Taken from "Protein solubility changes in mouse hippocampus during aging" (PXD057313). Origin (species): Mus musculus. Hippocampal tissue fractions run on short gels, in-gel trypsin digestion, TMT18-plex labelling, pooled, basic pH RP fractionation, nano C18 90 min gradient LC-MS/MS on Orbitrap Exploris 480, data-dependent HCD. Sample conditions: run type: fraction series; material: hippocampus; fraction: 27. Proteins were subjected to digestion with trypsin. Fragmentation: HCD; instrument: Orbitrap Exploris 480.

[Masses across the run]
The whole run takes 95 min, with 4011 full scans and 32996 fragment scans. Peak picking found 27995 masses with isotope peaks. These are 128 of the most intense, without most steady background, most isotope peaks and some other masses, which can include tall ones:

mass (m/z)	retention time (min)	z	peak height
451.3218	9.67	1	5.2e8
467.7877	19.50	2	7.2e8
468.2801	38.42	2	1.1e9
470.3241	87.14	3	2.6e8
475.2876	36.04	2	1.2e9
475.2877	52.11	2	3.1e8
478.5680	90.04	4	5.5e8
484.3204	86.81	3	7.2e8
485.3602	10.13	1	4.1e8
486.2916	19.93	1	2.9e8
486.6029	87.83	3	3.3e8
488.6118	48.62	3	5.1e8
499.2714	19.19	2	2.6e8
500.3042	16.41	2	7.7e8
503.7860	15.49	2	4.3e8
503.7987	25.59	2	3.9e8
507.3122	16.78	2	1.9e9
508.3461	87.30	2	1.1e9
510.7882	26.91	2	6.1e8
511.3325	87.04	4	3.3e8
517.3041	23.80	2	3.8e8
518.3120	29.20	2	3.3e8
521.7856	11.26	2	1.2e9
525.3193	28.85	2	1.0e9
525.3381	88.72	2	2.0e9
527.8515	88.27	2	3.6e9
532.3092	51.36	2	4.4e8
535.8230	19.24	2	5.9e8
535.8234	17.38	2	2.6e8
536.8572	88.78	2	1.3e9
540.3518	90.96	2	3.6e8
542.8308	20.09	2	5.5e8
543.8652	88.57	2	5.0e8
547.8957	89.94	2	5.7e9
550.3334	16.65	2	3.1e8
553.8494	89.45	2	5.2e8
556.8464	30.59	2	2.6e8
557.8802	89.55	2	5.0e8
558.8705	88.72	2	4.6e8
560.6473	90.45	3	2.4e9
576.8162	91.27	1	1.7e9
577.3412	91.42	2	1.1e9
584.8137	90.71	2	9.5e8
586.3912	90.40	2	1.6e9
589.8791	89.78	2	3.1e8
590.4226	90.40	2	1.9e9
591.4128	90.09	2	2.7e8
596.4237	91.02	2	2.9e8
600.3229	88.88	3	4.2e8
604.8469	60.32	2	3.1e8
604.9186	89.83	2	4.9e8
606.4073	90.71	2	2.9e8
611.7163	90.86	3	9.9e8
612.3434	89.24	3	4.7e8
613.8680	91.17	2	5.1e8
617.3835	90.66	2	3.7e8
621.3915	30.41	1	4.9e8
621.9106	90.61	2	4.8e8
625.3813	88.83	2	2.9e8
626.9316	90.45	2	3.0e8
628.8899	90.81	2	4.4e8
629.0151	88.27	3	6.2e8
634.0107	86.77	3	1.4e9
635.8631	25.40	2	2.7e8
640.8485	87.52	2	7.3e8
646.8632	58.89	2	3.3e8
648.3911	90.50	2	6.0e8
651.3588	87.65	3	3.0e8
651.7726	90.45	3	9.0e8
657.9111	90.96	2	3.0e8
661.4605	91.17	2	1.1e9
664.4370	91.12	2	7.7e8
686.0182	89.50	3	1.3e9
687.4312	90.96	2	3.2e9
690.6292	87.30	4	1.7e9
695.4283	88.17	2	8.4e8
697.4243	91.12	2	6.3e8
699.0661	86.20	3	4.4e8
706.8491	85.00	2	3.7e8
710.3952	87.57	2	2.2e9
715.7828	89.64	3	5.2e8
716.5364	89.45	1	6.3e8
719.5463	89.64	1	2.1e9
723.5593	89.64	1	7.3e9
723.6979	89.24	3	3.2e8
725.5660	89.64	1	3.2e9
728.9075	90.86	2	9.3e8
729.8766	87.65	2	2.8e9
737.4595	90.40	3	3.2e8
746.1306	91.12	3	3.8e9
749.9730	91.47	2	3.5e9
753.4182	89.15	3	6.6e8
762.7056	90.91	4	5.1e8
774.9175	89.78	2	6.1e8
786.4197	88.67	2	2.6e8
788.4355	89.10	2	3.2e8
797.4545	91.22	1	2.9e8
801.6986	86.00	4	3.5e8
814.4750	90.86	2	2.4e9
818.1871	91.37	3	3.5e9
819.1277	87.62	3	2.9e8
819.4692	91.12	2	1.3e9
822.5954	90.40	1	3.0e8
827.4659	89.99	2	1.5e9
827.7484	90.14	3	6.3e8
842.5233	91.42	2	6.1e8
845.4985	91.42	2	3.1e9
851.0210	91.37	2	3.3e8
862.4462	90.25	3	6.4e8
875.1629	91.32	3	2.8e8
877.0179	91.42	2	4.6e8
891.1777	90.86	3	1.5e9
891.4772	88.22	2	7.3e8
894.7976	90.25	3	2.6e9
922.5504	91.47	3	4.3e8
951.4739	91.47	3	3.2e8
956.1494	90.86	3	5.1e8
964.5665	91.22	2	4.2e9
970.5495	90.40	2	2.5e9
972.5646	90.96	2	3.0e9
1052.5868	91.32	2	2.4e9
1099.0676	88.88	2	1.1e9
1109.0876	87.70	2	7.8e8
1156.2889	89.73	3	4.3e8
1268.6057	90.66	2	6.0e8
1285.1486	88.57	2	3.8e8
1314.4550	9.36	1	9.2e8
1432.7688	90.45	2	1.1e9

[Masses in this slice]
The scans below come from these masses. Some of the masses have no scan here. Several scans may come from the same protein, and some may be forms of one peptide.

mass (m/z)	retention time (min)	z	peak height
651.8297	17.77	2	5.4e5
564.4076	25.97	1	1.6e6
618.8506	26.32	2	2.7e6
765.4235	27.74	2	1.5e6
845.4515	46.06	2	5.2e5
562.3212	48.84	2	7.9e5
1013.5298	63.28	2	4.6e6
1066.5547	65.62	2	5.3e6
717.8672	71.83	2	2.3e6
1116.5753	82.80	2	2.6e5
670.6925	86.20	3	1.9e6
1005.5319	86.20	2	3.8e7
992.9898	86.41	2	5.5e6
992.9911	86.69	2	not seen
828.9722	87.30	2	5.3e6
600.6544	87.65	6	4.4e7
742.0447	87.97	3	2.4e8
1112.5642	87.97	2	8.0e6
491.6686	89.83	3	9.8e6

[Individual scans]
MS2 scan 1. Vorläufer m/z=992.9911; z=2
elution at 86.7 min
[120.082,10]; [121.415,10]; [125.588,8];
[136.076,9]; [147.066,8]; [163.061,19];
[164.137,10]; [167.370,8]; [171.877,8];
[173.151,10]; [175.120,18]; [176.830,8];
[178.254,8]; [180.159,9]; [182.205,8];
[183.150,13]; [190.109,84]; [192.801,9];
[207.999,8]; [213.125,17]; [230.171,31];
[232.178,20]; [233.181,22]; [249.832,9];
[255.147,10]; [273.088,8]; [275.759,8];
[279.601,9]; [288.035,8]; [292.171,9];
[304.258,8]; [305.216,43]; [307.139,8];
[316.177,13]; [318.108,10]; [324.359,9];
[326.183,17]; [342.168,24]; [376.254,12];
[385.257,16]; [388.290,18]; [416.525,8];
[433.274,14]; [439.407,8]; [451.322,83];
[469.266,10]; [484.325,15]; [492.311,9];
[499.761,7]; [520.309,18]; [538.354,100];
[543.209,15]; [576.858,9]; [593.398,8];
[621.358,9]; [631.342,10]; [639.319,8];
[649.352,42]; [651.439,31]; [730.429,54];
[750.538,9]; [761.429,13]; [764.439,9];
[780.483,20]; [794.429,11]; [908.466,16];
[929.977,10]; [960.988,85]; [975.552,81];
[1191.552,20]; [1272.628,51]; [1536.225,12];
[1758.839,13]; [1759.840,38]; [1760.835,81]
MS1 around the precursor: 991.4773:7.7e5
Interpretation: (+304.21)-QSEPGSEGDYM(+15.99)VLPR
Chance of being right: 90%
Next best: none
From: Adhesion G protein-coupled receptor B2 (Adgrb2, Q8CGM1)
Fragment assignments: y1 = 175.120, y3 = 385.257, y4 = 484.325, y6 = 794.429, b1 = 433.274, b2 = 520.309, b3 = 649.352, b9 = 1191.552, y2-NH3 = 255.147, y6-CH4SO = 730.429, y12-CH4SO = 1272.628, b3-H2O = 631.342, a2 = 492.311, a3 = 621.358, precursor-CH4SO^2 = 960.988, imm(Y) = 136.076, cleaved tag = 305.216

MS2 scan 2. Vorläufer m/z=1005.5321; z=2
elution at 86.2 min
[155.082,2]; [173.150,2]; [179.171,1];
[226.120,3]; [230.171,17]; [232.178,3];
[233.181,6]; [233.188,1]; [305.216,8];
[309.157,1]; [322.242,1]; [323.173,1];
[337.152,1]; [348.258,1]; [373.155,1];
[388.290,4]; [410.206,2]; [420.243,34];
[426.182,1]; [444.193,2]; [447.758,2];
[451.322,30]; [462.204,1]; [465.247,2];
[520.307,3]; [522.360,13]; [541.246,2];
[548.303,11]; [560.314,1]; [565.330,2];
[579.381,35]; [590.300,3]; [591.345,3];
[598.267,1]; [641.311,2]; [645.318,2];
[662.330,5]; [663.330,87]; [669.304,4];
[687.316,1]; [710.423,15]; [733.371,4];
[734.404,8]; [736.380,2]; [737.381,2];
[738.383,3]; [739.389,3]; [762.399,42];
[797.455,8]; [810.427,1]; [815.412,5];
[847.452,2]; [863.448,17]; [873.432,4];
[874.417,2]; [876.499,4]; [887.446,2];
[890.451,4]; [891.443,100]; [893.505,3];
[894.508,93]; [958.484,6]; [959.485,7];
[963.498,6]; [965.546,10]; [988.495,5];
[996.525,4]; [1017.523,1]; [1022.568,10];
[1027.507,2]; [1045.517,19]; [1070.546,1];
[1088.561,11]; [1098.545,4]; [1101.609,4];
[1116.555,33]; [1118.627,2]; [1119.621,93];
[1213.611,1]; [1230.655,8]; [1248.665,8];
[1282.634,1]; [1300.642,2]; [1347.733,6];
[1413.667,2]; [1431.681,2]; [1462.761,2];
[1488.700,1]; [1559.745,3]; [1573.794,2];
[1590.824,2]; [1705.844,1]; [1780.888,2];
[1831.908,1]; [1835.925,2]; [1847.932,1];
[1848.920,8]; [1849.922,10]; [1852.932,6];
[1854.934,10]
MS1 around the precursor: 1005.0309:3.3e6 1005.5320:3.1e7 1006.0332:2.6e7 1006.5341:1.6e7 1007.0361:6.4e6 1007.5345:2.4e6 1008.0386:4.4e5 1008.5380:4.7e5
Interpretation: (+304.21)-DQDVEPGAPSMGAK(+304.21)
Chance of being right: 99%
Next best: none
From: Bifunctional glutamate/proline--tRNA ligase (Eprs1, Q8CGC7)
Fragment assignments: y1 = 451.322, y2 = 522.360, y3 = 579.381, y4 = 710.423, y5 = 797.455, y6 = 894.508, y7 = 965.546, y8 = 1022.568, y9 = 1119.621, y9^2 = 560.314, y10 = 1248.665, y11 = 1347.733, y12 = 1462.761, y13 = 1590.824, b1 = 420.243, b2 = 548.303, b3 = 663.330, b4 = 762.399, b5 = 891.443, b6 = 988.495, b7 = 1045.517, b8 = 1116.555, b9 = 1213.611, b10 = 1300.642, b11 = 1431.681, b12 = 1488.700, b13 = 1559.745, y6-H2O = 876.499, y9-H2O = 1101.609, y10-H2O = 1230.655, y13-NH3 = 1573.794, b3-H2O = 645.318, b5-H2O = 873.432, b5-NH3 = 874.417, b7-H2O = 1027.507, b8-H2O = 1098.545, b10-H2O = 1282.634, b11-H2O = 1413.667, a2 = 520.307, a4 = 734.404, a5 = 863.448, a7 = 1017.523, a8 = 1088.561, precursor-H2O^2 = 996.525, int(PG) = 155.082, int(PGA) = 226.120, int(PGAP) = 323.173, int(PSMG) = 373.155, int(PGAPS) = 410.206, int(PSMGA) = 444.193, int(PGAPSM) = 541.246, cleaved tag = 305.216

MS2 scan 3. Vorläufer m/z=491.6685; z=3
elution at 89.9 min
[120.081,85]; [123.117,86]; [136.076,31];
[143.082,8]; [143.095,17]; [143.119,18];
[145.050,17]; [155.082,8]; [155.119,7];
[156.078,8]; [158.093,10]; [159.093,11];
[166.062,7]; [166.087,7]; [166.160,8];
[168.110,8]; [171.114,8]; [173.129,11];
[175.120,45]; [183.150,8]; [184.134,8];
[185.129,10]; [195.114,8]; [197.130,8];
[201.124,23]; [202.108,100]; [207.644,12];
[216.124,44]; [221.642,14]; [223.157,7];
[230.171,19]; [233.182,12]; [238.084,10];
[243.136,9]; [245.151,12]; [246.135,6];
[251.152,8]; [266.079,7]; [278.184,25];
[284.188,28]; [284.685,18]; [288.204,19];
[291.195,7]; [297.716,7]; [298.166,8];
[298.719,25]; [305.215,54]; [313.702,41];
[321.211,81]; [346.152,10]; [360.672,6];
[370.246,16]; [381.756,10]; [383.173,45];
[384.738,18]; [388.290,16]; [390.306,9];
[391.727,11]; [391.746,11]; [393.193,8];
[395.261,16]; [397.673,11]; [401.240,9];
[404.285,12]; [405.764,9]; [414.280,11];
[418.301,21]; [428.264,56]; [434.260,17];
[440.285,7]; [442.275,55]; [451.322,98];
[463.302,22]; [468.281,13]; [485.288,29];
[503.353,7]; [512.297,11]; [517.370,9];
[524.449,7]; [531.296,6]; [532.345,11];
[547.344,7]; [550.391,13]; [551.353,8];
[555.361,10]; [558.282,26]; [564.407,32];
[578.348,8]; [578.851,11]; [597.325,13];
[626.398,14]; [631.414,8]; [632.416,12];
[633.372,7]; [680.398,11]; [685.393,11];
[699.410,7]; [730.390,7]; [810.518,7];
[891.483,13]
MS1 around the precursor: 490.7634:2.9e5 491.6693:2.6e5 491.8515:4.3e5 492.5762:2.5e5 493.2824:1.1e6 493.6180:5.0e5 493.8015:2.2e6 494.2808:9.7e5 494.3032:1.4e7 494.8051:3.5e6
Interpretation: (+304.21)-HLALAVLK(+304.21)
Chance of being right: 99%
Next best: none
From: Dedicator of cytokinesis protein 10 (Dock10, Q8BZN6)
Fragment assignments: y1 = 451.322, y2 = 564.407, b1 = 442.275, b1^2 = 221.642, b2 = 555.361, b2^2 = 278.184, b3 = 626.398, b3^2 = 313.702, b4^2 = 370.246, b5 = 810.518, b5^2 = 405.764, a1 = 414.280, cleaved tag = 305.215

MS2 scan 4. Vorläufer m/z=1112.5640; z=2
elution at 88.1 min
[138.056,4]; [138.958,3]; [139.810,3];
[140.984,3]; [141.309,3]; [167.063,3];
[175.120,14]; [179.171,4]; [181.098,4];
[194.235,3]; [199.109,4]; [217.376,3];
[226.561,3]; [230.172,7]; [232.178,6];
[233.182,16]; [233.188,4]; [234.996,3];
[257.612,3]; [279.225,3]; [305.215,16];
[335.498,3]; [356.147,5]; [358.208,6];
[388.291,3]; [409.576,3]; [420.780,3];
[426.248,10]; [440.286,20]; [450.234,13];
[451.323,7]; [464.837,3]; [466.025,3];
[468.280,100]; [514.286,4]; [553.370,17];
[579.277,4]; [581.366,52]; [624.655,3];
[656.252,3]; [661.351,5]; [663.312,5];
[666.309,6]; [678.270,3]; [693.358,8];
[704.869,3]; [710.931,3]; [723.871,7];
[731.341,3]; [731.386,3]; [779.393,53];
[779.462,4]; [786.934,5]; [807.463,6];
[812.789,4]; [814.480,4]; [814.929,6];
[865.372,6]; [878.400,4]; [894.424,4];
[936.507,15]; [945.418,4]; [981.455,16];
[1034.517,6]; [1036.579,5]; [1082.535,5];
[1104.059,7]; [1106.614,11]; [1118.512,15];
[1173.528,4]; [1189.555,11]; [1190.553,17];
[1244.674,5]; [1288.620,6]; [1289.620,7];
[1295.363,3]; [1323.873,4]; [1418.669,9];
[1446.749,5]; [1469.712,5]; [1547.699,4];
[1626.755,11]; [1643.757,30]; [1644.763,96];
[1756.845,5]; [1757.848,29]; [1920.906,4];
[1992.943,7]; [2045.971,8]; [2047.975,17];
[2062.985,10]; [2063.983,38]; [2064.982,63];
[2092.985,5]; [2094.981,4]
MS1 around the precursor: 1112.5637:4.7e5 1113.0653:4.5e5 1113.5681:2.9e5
Interpretation: (+304.21)-YLPEEVAHSDISETSSR
Chance of being right: 99%
Next best: none
From: Glutamate receptor ionotropic, NMDA 2A (Grin2a, P35436)
Fragment assignments: y1 = 175.120, y4 = 450.234, y5 = 579.277, y6 = 666.309, y7 = 779.393, y8 = 894.424, y9 = 981.455, y10 = 1118.512, y11 = 1189.555, y12 = 1288.620, y15 = 1643.757, y16 = 1756.845, b1 = 468.280, b2 = 581.366, b4 = 807.463, b5 = 936.507, b7 = 1106.614, a1 = 440.286, a2 = 553.370, a4 = 779.462, precursor-NH3^2 = 1104.059, int(PEE) = 356.147, int(PEEVAH) = 663.312, cleaved tag = 305.215, y12 iso1 = 1289.620

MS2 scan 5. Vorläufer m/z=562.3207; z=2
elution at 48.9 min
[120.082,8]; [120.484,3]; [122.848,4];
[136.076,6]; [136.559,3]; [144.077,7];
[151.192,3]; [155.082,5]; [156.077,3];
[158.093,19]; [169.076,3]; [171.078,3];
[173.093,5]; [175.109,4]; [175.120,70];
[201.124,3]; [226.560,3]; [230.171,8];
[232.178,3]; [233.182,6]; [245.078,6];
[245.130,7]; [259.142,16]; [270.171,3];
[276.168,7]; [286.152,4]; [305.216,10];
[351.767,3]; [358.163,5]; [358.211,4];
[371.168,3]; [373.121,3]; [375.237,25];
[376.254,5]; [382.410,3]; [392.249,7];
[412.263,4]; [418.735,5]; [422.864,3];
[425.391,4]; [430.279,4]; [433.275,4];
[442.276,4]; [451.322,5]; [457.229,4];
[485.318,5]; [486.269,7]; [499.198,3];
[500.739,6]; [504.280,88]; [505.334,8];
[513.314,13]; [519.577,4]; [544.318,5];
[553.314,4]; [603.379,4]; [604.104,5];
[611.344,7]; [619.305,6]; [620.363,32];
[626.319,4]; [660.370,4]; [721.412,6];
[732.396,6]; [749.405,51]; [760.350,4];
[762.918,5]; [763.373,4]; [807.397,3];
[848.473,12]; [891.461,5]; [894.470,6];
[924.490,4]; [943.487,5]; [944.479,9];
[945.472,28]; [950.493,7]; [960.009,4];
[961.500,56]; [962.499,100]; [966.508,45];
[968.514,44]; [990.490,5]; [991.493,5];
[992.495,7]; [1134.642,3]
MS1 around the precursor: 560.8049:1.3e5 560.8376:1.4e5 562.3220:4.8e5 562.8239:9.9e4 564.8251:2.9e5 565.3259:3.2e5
Interpretation: (+304.21)-SLDEVTR
Chance of being right: 99%
Next best: none
From: Phospholipid scramblase 2 (Plscr2, Q9DCW2)
Fragment assignments: y1 = 175.120, y2 = 276.168, y3 = 375.237, y4 = 504.280, y5 = 619.305, y6 = 732.396, b1 = 392.249, b2 = 505.334, b3 = 620.363, b4 = 749.405, b5 = 848.473, y1-NH3 = 158.093, y2-NH3 = 259.142, y3-NH3 = 358.211, y4-H2O = 486.269, a4 = 721.412, precursor-H2O^2 = 553.314, int(LDE) = 358.163, int(LDEV) = 457.229, cleaved tag = 305.216

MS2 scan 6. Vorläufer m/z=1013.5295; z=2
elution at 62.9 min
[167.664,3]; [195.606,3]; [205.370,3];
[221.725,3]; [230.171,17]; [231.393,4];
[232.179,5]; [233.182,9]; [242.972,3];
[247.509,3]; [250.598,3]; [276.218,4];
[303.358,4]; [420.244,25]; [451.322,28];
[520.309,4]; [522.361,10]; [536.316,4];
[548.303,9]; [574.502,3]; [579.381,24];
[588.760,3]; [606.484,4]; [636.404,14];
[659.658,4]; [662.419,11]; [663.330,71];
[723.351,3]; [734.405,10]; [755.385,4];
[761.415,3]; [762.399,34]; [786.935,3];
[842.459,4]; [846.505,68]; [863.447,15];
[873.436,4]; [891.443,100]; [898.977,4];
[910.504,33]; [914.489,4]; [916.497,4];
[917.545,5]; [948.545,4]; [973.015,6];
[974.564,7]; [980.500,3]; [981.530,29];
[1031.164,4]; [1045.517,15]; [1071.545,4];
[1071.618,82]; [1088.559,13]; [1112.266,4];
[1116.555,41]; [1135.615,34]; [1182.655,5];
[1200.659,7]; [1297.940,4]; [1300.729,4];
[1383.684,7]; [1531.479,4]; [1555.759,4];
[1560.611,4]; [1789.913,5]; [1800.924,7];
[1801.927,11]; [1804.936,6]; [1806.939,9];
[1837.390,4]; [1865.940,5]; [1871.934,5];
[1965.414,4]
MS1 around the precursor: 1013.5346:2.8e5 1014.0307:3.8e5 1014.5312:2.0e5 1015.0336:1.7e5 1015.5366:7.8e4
Relative to scan 2, this peptide measures about 15.99 Da heavier. Recurring here: that scan's b3, b4, b5, b7, b8, y1, y2 and y3. Moved by the same mass: scan 2's y6 to 910.504, y9 to 1135.615.
Interpretation: (+304.21)-DQDVEPGAPSM(+15.99)GAK(+304.21)
Chance of being right: 99%
Next best: none
From: Bifunctional glutamate/proline--tRNA ligase (Eprs1, Q8CGC7)
Fragment assignments: y1 = 451.322, y2 = 522.361, y3 = 579.381, y6 = 910.504, y9 = 1135.615, b1 = 420.244, b2 = 548.303, b3 = 663.330, b4 = 762.399, b5 = 891.443, b7 = 1045.517, b8 = 1116.555, y4-CH4SO = 662.419, y6-CH4SO = 846.505, y7-CH4SO = 917.545, y8-CH4SO = 974.564, y9-CH4SO = 1071.618, y10-CH4SO = 1200.659, b5-H2O = 873.436, b11-CH4SO = 1383.684, a2 = 520.309, a4 = 734.405, a5 = 863.447, a8 = 1088.559, precursor-CH4SO^2 = 981.530

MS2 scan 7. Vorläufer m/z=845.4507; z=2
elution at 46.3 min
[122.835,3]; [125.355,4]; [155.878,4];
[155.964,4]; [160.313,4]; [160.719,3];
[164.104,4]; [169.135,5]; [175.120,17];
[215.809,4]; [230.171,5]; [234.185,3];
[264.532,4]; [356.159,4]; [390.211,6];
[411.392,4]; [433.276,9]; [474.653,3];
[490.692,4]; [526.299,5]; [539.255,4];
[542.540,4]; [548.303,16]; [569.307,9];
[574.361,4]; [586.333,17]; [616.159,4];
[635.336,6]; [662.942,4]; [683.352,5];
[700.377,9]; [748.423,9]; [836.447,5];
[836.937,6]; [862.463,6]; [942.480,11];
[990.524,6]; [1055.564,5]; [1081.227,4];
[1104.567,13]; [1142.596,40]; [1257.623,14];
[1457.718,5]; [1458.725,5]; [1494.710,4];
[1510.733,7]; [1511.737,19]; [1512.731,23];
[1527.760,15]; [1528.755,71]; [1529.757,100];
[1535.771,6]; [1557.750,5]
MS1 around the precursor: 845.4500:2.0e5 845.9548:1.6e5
Interpretation: (+304.21)-QDSLNQNPVSQR
Chance of being right: 99%
Next best: none
From: Glutamate receptor ionotropic, NMDA 2A (Grin2a, P35436)
Fragment assignments: y1 = 175.120, y3 = 390.211, y5 = 586.333, y6 = 700.377, y8 = 942.480, y9 = 1055.564, y10 = 1142.596, y11 = 1257.623, b1 = 433.276, b2 = 548.303, b3 = 635.336, b4 = 748.423, b5 = 862.463, b6 = 990.524, b7 = 1104.567, y5-NH3 = 569.307, y6-NH3 = 683.352, precursor-H2O^2 = 836.447, precursor-NH3^2 = 836.937

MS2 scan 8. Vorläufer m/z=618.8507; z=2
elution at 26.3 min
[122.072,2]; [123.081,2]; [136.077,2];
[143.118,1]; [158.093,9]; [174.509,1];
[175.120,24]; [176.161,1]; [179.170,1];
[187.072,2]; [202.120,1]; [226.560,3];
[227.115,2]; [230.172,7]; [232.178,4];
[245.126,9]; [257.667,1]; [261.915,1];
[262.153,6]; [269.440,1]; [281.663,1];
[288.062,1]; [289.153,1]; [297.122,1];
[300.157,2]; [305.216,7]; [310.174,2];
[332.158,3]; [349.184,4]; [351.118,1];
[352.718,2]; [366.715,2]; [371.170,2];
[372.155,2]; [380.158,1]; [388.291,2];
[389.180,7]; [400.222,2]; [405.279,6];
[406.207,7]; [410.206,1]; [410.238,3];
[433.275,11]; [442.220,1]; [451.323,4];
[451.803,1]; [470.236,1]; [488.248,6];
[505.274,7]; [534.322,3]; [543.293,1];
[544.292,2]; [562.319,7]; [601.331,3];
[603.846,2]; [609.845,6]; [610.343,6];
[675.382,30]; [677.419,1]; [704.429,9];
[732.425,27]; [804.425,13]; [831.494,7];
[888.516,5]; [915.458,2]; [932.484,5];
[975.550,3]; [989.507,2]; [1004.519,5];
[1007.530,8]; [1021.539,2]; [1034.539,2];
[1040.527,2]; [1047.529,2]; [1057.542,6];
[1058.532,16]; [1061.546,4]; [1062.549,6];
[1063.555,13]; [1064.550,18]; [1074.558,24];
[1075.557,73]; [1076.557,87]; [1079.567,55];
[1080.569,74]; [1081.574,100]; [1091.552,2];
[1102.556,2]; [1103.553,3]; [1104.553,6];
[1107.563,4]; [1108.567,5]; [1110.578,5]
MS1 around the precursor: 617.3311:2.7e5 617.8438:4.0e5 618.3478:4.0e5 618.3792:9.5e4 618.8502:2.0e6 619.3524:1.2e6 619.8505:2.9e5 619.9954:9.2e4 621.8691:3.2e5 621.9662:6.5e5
Interpretation: (+304.21)-QEGIVGSSR
Chance of being right: 99%
Next best: none
From: H(+)/Cl(-) exchange transporter 3 (Clcn3, P51791)
Fragment assignments: y1 = 175.120, y2 = 262.153, y3 = 349.184, y4 = 406.207, y5 = 505.274, y7 = 675.382, y8 = 804.425, b1 = 433.275, b2 = 562.319, b4 = 732.425, b5 = 831.494, b6 = 888.516, b7 = 975.550, y1-NH3 = 158.093, y2-NH3 = 245.126, y3-NH3 = 332.158, y4-NH3 = 389.180, y5-NH3 = 488.248, b3-H2O = 601.331, a1 = 405.279, a2 = 534.322, a4 = 704.429, precursor-H2O^2 = 609.845, precursor-NH3^2 = 610.343, int(EGI) = 300.157, cleaved tag = 305.216

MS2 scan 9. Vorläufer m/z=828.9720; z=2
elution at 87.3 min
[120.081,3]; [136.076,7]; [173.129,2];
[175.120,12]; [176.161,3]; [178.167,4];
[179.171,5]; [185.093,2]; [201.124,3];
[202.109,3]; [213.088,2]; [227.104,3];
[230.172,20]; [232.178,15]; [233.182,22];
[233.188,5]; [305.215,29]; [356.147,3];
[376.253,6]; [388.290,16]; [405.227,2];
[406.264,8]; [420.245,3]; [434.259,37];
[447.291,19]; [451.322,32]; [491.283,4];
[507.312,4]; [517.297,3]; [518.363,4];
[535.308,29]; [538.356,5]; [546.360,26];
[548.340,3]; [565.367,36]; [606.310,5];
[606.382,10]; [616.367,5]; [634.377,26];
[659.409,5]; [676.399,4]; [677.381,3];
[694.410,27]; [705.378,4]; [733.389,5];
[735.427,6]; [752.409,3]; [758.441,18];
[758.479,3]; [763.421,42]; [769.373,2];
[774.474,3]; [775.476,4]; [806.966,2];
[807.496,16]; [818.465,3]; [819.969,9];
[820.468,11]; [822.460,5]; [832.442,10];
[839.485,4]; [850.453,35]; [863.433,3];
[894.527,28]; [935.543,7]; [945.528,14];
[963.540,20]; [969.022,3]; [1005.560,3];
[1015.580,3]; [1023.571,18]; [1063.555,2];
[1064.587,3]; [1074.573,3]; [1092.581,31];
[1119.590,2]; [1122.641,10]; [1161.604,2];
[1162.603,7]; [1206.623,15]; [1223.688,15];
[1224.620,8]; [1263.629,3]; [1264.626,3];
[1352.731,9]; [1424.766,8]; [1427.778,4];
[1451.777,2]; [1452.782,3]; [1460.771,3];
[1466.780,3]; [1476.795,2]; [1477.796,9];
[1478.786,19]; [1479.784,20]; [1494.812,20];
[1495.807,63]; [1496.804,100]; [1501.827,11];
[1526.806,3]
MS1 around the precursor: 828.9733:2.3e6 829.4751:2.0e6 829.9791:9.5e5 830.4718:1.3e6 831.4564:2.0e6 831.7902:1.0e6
Interpretation: (+304.21)-ETVESLENK(+304.21)
Chance of being right: 99%
Next best: none
From: Centrosomal protein of 135 kDa (Cep135, Q6P5D4)
Fragment assignments: y1 = 451.322, y2 = 565.367, y3 = 694.410, y4 = 807.496, y5 = 894.527, y6 = 1023.571, y7 = 1122.641, y8 = 1223.688, b1 = 434.259, b2 = 535.308, b3 = 634.377, b4 = 763.421, b5 = 850.453, b6 = 963.540, b7 = 1092.581, b8 = 1206.623, y2-NH3 = 548.340, y3-H2O = 676.399, y3-NH3 = 677.381, y6-H2O = 1005.560, b2-H2O = 517.297, b3-H2O = 616.367, b5-H2O = 832.442, b6-H2O = 945.528, b7-H2O = 1074.573, a1 = 406.264, a2 = 507.312, a3 = 606.382, a4 = 735.427, a5 = 822.460, a6 = 935.543, a7 = 1064.587, precursor-H2O^2 = 819.969, precursor-NH3^2 = 820.468, int(TV-CO) = 173.129, int(TV) = 201.124, cleaved tag = 305.215

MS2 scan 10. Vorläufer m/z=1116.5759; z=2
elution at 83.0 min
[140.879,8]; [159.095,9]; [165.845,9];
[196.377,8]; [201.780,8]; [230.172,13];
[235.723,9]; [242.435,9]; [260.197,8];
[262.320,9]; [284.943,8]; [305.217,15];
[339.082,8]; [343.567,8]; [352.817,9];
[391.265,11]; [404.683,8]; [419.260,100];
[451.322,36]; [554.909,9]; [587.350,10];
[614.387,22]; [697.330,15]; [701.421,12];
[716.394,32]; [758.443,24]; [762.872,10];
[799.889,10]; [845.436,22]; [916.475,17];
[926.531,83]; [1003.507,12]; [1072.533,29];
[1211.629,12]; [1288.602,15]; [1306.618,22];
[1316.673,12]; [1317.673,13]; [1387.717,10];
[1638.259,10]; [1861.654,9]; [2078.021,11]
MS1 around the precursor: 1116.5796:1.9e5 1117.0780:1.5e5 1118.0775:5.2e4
Interpretation: (+304.21)-NPAEEASSSEPAGSYK(+304.21)
Chance of being right: 99%
Next best: none
From: Rho guanine nucleotide exchange factor 11 (Arhgef11, Q68FM7)
Fragment assignments: y1 = 451.322, y2 = 614.387, y3 = 701.421, y4 = 758.443, y6 = 926.531, y10 = 1316.673, y11 = 1387.717, b1 = 419.260, b3 = 587.350, b4 = 716.394, b5 = 845.436, b6 = 916.475, b7 = 1003.507, b10 = 1306.618, y9-H2O = 1211.629, b8-H2O = 1072.533, b10-H2O = 1288.602, a1 = 391.265, cleaved tag = 305.217, y10 iso1 = 1317.673

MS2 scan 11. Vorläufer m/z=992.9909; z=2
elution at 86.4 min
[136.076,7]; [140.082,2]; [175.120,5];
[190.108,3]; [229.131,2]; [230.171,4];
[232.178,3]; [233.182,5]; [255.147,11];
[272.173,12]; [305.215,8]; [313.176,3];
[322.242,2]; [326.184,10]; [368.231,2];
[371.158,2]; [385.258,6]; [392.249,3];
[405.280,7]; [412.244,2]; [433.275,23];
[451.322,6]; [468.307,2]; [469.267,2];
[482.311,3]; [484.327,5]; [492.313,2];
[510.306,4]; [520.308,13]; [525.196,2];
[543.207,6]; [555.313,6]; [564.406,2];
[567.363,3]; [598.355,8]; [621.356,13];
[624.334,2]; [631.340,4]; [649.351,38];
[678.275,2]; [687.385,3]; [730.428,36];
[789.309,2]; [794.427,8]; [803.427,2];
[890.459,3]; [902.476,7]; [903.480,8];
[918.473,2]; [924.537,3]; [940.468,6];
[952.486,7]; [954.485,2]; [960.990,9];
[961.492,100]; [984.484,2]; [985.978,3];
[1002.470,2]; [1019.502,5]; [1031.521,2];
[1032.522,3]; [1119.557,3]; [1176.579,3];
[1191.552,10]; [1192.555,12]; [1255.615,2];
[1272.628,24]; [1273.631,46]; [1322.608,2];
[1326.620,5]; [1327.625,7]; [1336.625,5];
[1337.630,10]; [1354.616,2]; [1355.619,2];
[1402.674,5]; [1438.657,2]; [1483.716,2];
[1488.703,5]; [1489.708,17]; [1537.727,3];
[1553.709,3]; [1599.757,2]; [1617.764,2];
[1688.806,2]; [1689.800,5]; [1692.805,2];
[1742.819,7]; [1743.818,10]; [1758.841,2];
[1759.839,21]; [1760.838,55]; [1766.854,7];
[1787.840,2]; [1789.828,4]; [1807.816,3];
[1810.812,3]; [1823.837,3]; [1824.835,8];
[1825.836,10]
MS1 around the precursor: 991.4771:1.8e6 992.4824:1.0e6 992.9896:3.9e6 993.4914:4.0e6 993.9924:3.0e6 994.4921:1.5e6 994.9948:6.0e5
The same precursor as scan 1 and at about the same time. Recurring here: scan 1's b1, b2, b3, b9, y1, y3, y4 and y6.
Interpretation: (+304.21)-QSEPGSEGDYM(+15.99)VLPR
Chance of being right: 99%
Next best: none
From: Adhesion G protein-coupled receptor B2 (Adgrb2, Q8CGM1)
Fragment assignments: y1 = 175.120, y2 = 272.173, y3 = 385.258, y4 = 484.327, y6 = 794.427, y12 = 1336.625, b1 = 433.275, b2 = 520.308, b3 = 649.351, b5 = 803.427, b6 = 890.459, b7 = 1019.502, b9 = 1191.552, b10 = 1354.616, y2-NH3 = 255.147, y3-NH3 = 368.231, y5-CH4SO = 567.363, y6-CH4SO = 730.428, y8-CH4SO = 902.476, y9-CH4SO = 1031.521, y12-CH4SO = 1272.628, y14-CH4SO = 1488.703, b3-H2O = 631.340, b7-NH3 = 1002.470, a1 = 405.280, a2 = 492.313, a3 = 621.356, a10 = 1326.620, precursor-CH4SO^2 = 960.990, precursor-NH3^2 = 984.484, int(SEPG) = 371.158, int(PGSEGD) = 543.207, imm(Y) = 136.076, cleaved tag = 305.215, y8-CH4SO iso1 = 903.480, b9 iso1 = 1192.555, a10 iso1 = 1327.625, b10 iso1 = 1355.619

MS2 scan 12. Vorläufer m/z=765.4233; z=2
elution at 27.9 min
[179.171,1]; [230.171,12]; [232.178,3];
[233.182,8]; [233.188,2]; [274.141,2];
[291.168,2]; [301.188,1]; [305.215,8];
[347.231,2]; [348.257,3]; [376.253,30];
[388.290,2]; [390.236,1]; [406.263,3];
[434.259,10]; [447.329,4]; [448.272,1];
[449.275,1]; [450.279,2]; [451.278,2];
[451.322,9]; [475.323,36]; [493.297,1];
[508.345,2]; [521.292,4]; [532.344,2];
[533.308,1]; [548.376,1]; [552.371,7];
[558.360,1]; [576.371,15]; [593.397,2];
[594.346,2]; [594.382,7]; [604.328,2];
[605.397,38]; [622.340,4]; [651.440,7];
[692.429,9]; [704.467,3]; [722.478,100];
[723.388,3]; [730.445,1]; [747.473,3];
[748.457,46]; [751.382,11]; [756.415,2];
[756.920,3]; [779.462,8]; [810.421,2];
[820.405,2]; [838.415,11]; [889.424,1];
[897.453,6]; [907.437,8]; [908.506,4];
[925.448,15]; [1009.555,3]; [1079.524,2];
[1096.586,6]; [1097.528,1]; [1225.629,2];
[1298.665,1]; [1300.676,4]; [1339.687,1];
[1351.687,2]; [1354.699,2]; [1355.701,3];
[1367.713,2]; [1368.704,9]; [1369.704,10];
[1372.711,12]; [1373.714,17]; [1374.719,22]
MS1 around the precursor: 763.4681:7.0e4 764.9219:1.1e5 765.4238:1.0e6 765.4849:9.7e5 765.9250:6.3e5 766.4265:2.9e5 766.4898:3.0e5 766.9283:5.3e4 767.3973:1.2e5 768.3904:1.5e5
Interpretation: (+304.21)-ESTESSPGK(+304.21)
Chance of being right: 99%
Next best: none
From: ADP-sugar pyrophosphatase (Nudt5, Q9JKX6)
Fragment assignments: y1 = 451.322, y2 = 508.345, y3 = 605.397, y4 = 692.429, y5 = 779.462, y5^2 = 390.236, y6 = 908.506, y7 = 1009.555, y8 = 1096.586, b1 = 434.259, b2 = 521.292, b3 = 622.340, b4 = 751.382, b5 = 838.415, b6 = 925.448, b8 = 1079.524, b3-H2O = 604.328, b5-H2O = 820.405, b6-H2O = 907.437, a1 = 406.263, a2 = 493.297, a3 = 594.346, a4 = 723.388, a5 = 810.421, a6 = 897.453, precursor-H2O^2 = 756.415, cleaved tag = 305.215, precursor-H2O^2 iso1 = 756.920

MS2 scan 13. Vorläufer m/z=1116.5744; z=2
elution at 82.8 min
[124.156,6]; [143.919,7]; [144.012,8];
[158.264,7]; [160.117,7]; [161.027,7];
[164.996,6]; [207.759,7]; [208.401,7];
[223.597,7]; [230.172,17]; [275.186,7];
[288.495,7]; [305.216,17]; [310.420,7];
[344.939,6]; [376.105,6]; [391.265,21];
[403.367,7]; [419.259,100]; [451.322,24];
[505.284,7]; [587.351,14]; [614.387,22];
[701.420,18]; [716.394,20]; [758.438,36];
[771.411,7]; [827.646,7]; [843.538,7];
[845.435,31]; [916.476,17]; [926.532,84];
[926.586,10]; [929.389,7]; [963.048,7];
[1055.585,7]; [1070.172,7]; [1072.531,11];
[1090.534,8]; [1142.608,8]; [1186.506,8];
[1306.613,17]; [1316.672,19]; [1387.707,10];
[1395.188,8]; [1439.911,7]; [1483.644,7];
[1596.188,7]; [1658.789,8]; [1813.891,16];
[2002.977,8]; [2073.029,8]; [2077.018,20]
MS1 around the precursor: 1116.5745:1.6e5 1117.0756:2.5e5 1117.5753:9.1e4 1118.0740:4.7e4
The same precursor as scan 10 and at about the same time. Recurring here: that scan's b10, y1, y2, y3, y4, y6, y10 and y11.
Interpretation: (+304.21)-NPAEEASSSEPAGSYK(+304.21)
Chance of being right: 99%
Next best: none
From: Rho guanine nucleotide exchange factor 11 (Arhgef11, Q68FM7)
Fragment assignments: y1 = 451.322, y2 = 614.387, y3 = 701.420, y4 = 758.438, y6 = 926.532, y8 = 1142.608, y10 = 1316.672, y11 = 1387.707, y15 = 1813.891, b1 = 419.259, b3 = 587.351, b4 = 716.394, b5 = 845.435, b6 = 916.476, b8 = 1090.534, b10 = 1306.613, b8-H2O = 1072.531, a1 = 391.265, cleaved tag = 305.216

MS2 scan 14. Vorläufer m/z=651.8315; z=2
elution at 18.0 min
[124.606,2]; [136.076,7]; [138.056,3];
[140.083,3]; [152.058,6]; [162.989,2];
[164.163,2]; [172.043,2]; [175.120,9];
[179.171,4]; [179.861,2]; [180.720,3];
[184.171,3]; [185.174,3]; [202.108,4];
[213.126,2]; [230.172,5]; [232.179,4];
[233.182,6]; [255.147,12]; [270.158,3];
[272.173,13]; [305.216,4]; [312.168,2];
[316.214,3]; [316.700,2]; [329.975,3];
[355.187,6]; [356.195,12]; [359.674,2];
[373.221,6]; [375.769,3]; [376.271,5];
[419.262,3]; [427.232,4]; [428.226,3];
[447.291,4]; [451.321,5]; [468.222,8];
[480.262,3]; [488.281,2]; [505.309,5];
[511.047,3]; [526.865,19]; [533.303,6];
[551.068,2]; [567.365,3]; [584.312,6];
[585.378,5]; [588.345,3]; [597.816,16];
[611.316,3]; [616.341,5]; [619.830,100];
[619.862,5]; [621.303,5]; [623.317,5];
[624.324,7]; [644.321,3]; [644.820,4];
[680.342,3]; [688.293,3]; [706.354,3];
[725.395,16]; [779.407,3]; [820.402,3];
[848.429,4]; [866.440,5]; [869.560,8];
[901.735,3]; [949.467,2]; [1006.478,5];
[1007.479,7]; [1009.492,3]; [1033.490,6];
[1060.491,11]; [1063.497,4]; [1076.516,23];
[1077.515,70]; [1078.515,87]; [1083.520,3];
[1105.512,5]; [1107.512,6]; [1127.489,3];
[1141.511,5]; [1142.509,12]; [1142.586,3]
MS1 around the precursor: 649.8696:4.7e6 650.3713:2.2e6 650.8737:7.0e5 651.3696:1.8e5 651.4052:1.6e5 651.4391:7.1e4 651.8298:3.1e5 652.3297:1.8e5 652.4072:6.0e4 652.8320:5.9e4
Interpretation: (+304.21)-NNM(+15.99)YSTPR
Chance of being right: 90%
Next best: none
From: Glutamate receptor ionotropic, NMDA 2A (Grin2a, P35436)
Fragment assignments: y1 = 175.120, y2 = 272.173, y3 = 373.221, y5 = 623.317, b1 = 419.262, b2 = 533.303, b3 = 680.342, y2-NH3 = 255.147, y3-NH3 = 356.195, y6-CH4SO = 706.354, y7-CH4SO = 820.402, b3-CH4SO = 616.341, b4-CH4SO = 779.407, b5-CH4SO = 866.440, a2 = 505.309, precursor-CH4SO^2 = 619.830, imm(Y) = 136.076, cleaved tag = 305.216

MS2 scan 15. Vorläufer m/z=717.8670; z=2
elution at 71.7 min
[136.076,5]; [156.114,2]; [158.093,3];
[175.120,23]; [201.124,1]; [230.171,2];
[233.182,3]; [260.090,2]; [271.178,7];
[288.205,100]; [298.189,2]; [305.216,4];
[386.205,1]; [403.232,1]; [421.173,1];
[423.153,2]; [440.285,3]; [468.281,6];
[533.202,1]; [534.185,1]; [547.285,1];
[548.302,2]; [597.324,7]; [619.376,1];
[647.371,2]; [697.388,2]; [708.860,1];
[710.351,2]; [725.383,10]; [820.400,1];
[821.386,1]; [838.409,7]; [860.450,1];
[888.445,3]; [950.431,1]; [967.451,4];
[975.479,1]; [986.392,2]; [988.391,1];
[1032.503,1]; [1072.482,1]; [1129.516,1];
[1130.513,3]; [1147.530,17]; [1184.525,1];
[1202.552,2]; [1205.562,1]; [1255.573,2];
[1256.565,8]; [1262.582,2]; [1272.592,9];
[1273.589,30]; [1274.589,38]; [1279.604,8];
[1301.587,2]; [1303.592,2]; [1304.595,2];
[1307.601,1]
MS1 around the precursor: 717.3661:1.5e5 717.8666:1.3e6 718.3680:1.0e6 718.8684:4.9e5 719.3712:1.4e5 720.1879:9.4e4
Interpretation: (+304.21)-YEQYSGDIR
Chance of being right: 99%
Next best: none
From: Dedicator of cytokinesis protein 10 (Dock10, Q8BZN6)
Fragment assignments: y1 = 175.120, y2 = 288.205, y3 = 403.232, y5 = 547.285, y6 = 710.351, y7 = 838.409, y8 = 967.451, b1 = 468.281, b2 = 597.324, b3 = 725.383, b4 = 888.445, b5 = 975.479, b6 = 1032.503, b7 = 1147.530, y1-NH3 = 158.093, y2-NH3 = 271.178, y3-NH3 = 386.205, y7-H2O = 820.400, y7-NH3 = 821.386, y8-NH3 = 950.431, b7-H2O = 1129.516, a1 = 440.285, a3 = 697.388, a4 = 860.450, precursor-H2O^2 = 708.860, int(SGD) = 260.090, int(EQY) = 421.173, int(YSGD) = 423.153, imm(Y) = 136.076, cleaved tag = 305.216

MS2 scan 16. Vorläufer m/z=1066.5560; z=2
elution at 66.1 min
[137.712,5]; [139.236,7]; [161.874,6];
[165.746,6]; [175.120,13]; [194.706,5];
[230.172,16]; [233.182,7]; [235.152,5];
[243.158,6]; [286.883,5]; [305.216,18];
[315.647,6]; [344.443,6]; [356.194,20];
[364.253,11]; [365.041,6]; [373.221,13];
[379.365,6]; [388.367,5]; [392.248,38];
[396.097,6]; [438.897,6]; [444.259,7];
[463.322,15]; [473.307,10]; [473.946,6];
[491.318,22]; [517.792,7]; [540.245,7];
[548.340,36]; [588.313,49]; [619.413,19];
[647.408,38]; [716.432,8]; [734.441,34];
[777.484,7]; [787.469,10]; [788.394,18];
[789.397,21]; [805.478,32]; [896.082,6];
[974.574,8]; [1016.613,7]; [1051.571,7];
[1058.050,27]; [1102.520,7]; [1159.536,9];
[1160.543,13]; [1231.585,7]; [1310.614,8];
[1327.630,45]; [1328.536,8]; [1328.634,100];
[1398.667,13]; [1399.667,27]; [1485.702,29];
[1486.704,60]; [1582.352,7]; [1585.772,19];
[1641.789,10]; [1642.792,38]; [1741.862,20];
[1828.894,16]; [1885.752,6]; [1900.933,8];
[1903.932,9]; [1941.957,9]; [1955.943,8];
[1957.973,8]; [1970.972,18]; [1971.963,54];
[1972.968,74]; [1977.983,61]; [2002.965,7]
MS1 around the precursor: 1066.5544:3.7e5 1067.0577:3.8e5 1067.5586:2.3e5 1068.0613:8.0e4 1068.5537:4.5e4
Interpretation: (+304.21)-SVGVSAPAGGQEAEGSAPTR
Chance of being right: 99%
Next best: none
From: Megakaryocyte-associated tyrosine-protein kinase (Matk, P41242)
Fragment assignments: y1 = 175.120, y3 = 373.221, y4 = 444.259, y6 = 588.313, y8 = 788.394, y11 = 1102.520, y12 = 1159.536, y14 = 1327.630, y15 = 1398.667, y16 = 1485.702, y18 = 1641.789, b1 = 392.248, b2 = 491.318, b3 = 548.340, b4 = 647.408, b5 = 734.441, b6 = 805.478, b19 = 1957.973, y3-NH3 = 356.194, y14-NH3 = 1310.614, b2-H2O = 473.307, b5-H2O = 716.432, b6-H2O = 787.469, b17-H2O = 1741.862, a1 = 364.253, a2 = 463.322, a4 = 619.413, a6 = 777.484, precursor-NH3^2 = 1058.050, int(PAGGQE) = 540.245, cleaved tag = 305.216

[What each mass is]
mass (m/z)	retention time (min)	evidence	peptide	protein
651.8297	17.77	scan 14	(+304.21)-NNM(+15.99)YSTPR	Grin2a
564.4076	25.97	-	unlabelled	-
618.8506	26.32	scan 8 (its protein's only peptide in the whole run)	(+304.21)-QEGIVGSSR	Clcn3 (rests on one peptide)
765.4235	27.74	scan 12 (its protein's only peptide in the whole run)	(+304.21)-ESTESSPGK(+304.21)	Nudt5 (rests on one peptide)
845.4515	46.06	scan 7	(+304.21)-QDSLNQNPVSQR	Grin2a
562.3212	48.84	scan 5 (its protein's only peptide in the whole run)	(+304.21)-SLDEVTR	Plscr2 (rests on one peptide)
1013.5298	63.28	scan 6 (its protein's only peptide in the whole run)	(+304.21)-DQDVEPGAPSM(+15.99)GAK(+304.21)	Eprs1 (rests on one peptide)
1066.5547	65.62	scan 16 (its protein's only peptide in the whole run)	(+304.21)-SVGVSAPAGGQEAEGSAPTR	Matk (rests on one peptide)
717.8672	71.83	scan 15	(+304.21)-YEQYSGDIR	Dock10
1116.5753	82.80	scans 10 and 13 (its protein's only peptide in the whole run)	(+304.21)-NPAEEASSSEPAGSYK(+304.21)	Arhgef11 (rests on one peptide)
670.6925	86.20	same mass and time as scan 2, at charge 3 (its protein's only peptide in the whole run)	(+304.21)-DQDVEPGAPSMGAK(+304.21)	Eprs1 (rests on one peptide)
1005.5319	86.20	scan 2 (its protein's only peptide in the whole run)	(+304.21)-DQDVEPGAPSMGAK(+304.21)	Eprs1 (rests on one peptide)
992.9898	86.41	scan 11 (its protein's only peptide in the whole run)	(+304.21)-QSEPGSEGDYM(+15.99)VLPR	Adgrb2 (rests on one peptide)
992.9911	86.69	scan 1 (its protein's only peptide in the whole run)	(+304.21)-QSEPGSEGDYM(+15.99)VLPR	Adgrb2 (rests on one peptide)
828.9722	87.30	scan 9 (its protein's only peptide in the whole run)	(+304.21)-ETVESLENK(+304.21)	Cep135 (rests on one peptide)
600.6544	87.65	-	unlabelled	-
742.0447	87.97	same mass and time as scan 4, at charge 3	(+304.21)-YLPEEVAHSDISETSSR	Grin2a
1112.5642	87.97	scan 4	(+304.21)-YLPEEVAHSDISETSSR	Grin2a
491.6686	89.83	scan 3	(+304.21)-HLALAVLK(+304.21)	Dock10

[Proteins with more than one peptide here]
- Scans 3 and 15: 2 peptides of Dedicator of cytokinesis protein 10 (Dock10, Q8BZN6). These scans cover residues 127-135 and 1173-1180 of its 2187 residues.
- Scans 4, 7 and 14: 3 peptides of Glutamate receptor ionotropic, NMDA 2A (Grin2a, P35436). These scans cover residues 1023-1034, 1051-1067 and 1436-1443 of its 1464 residues.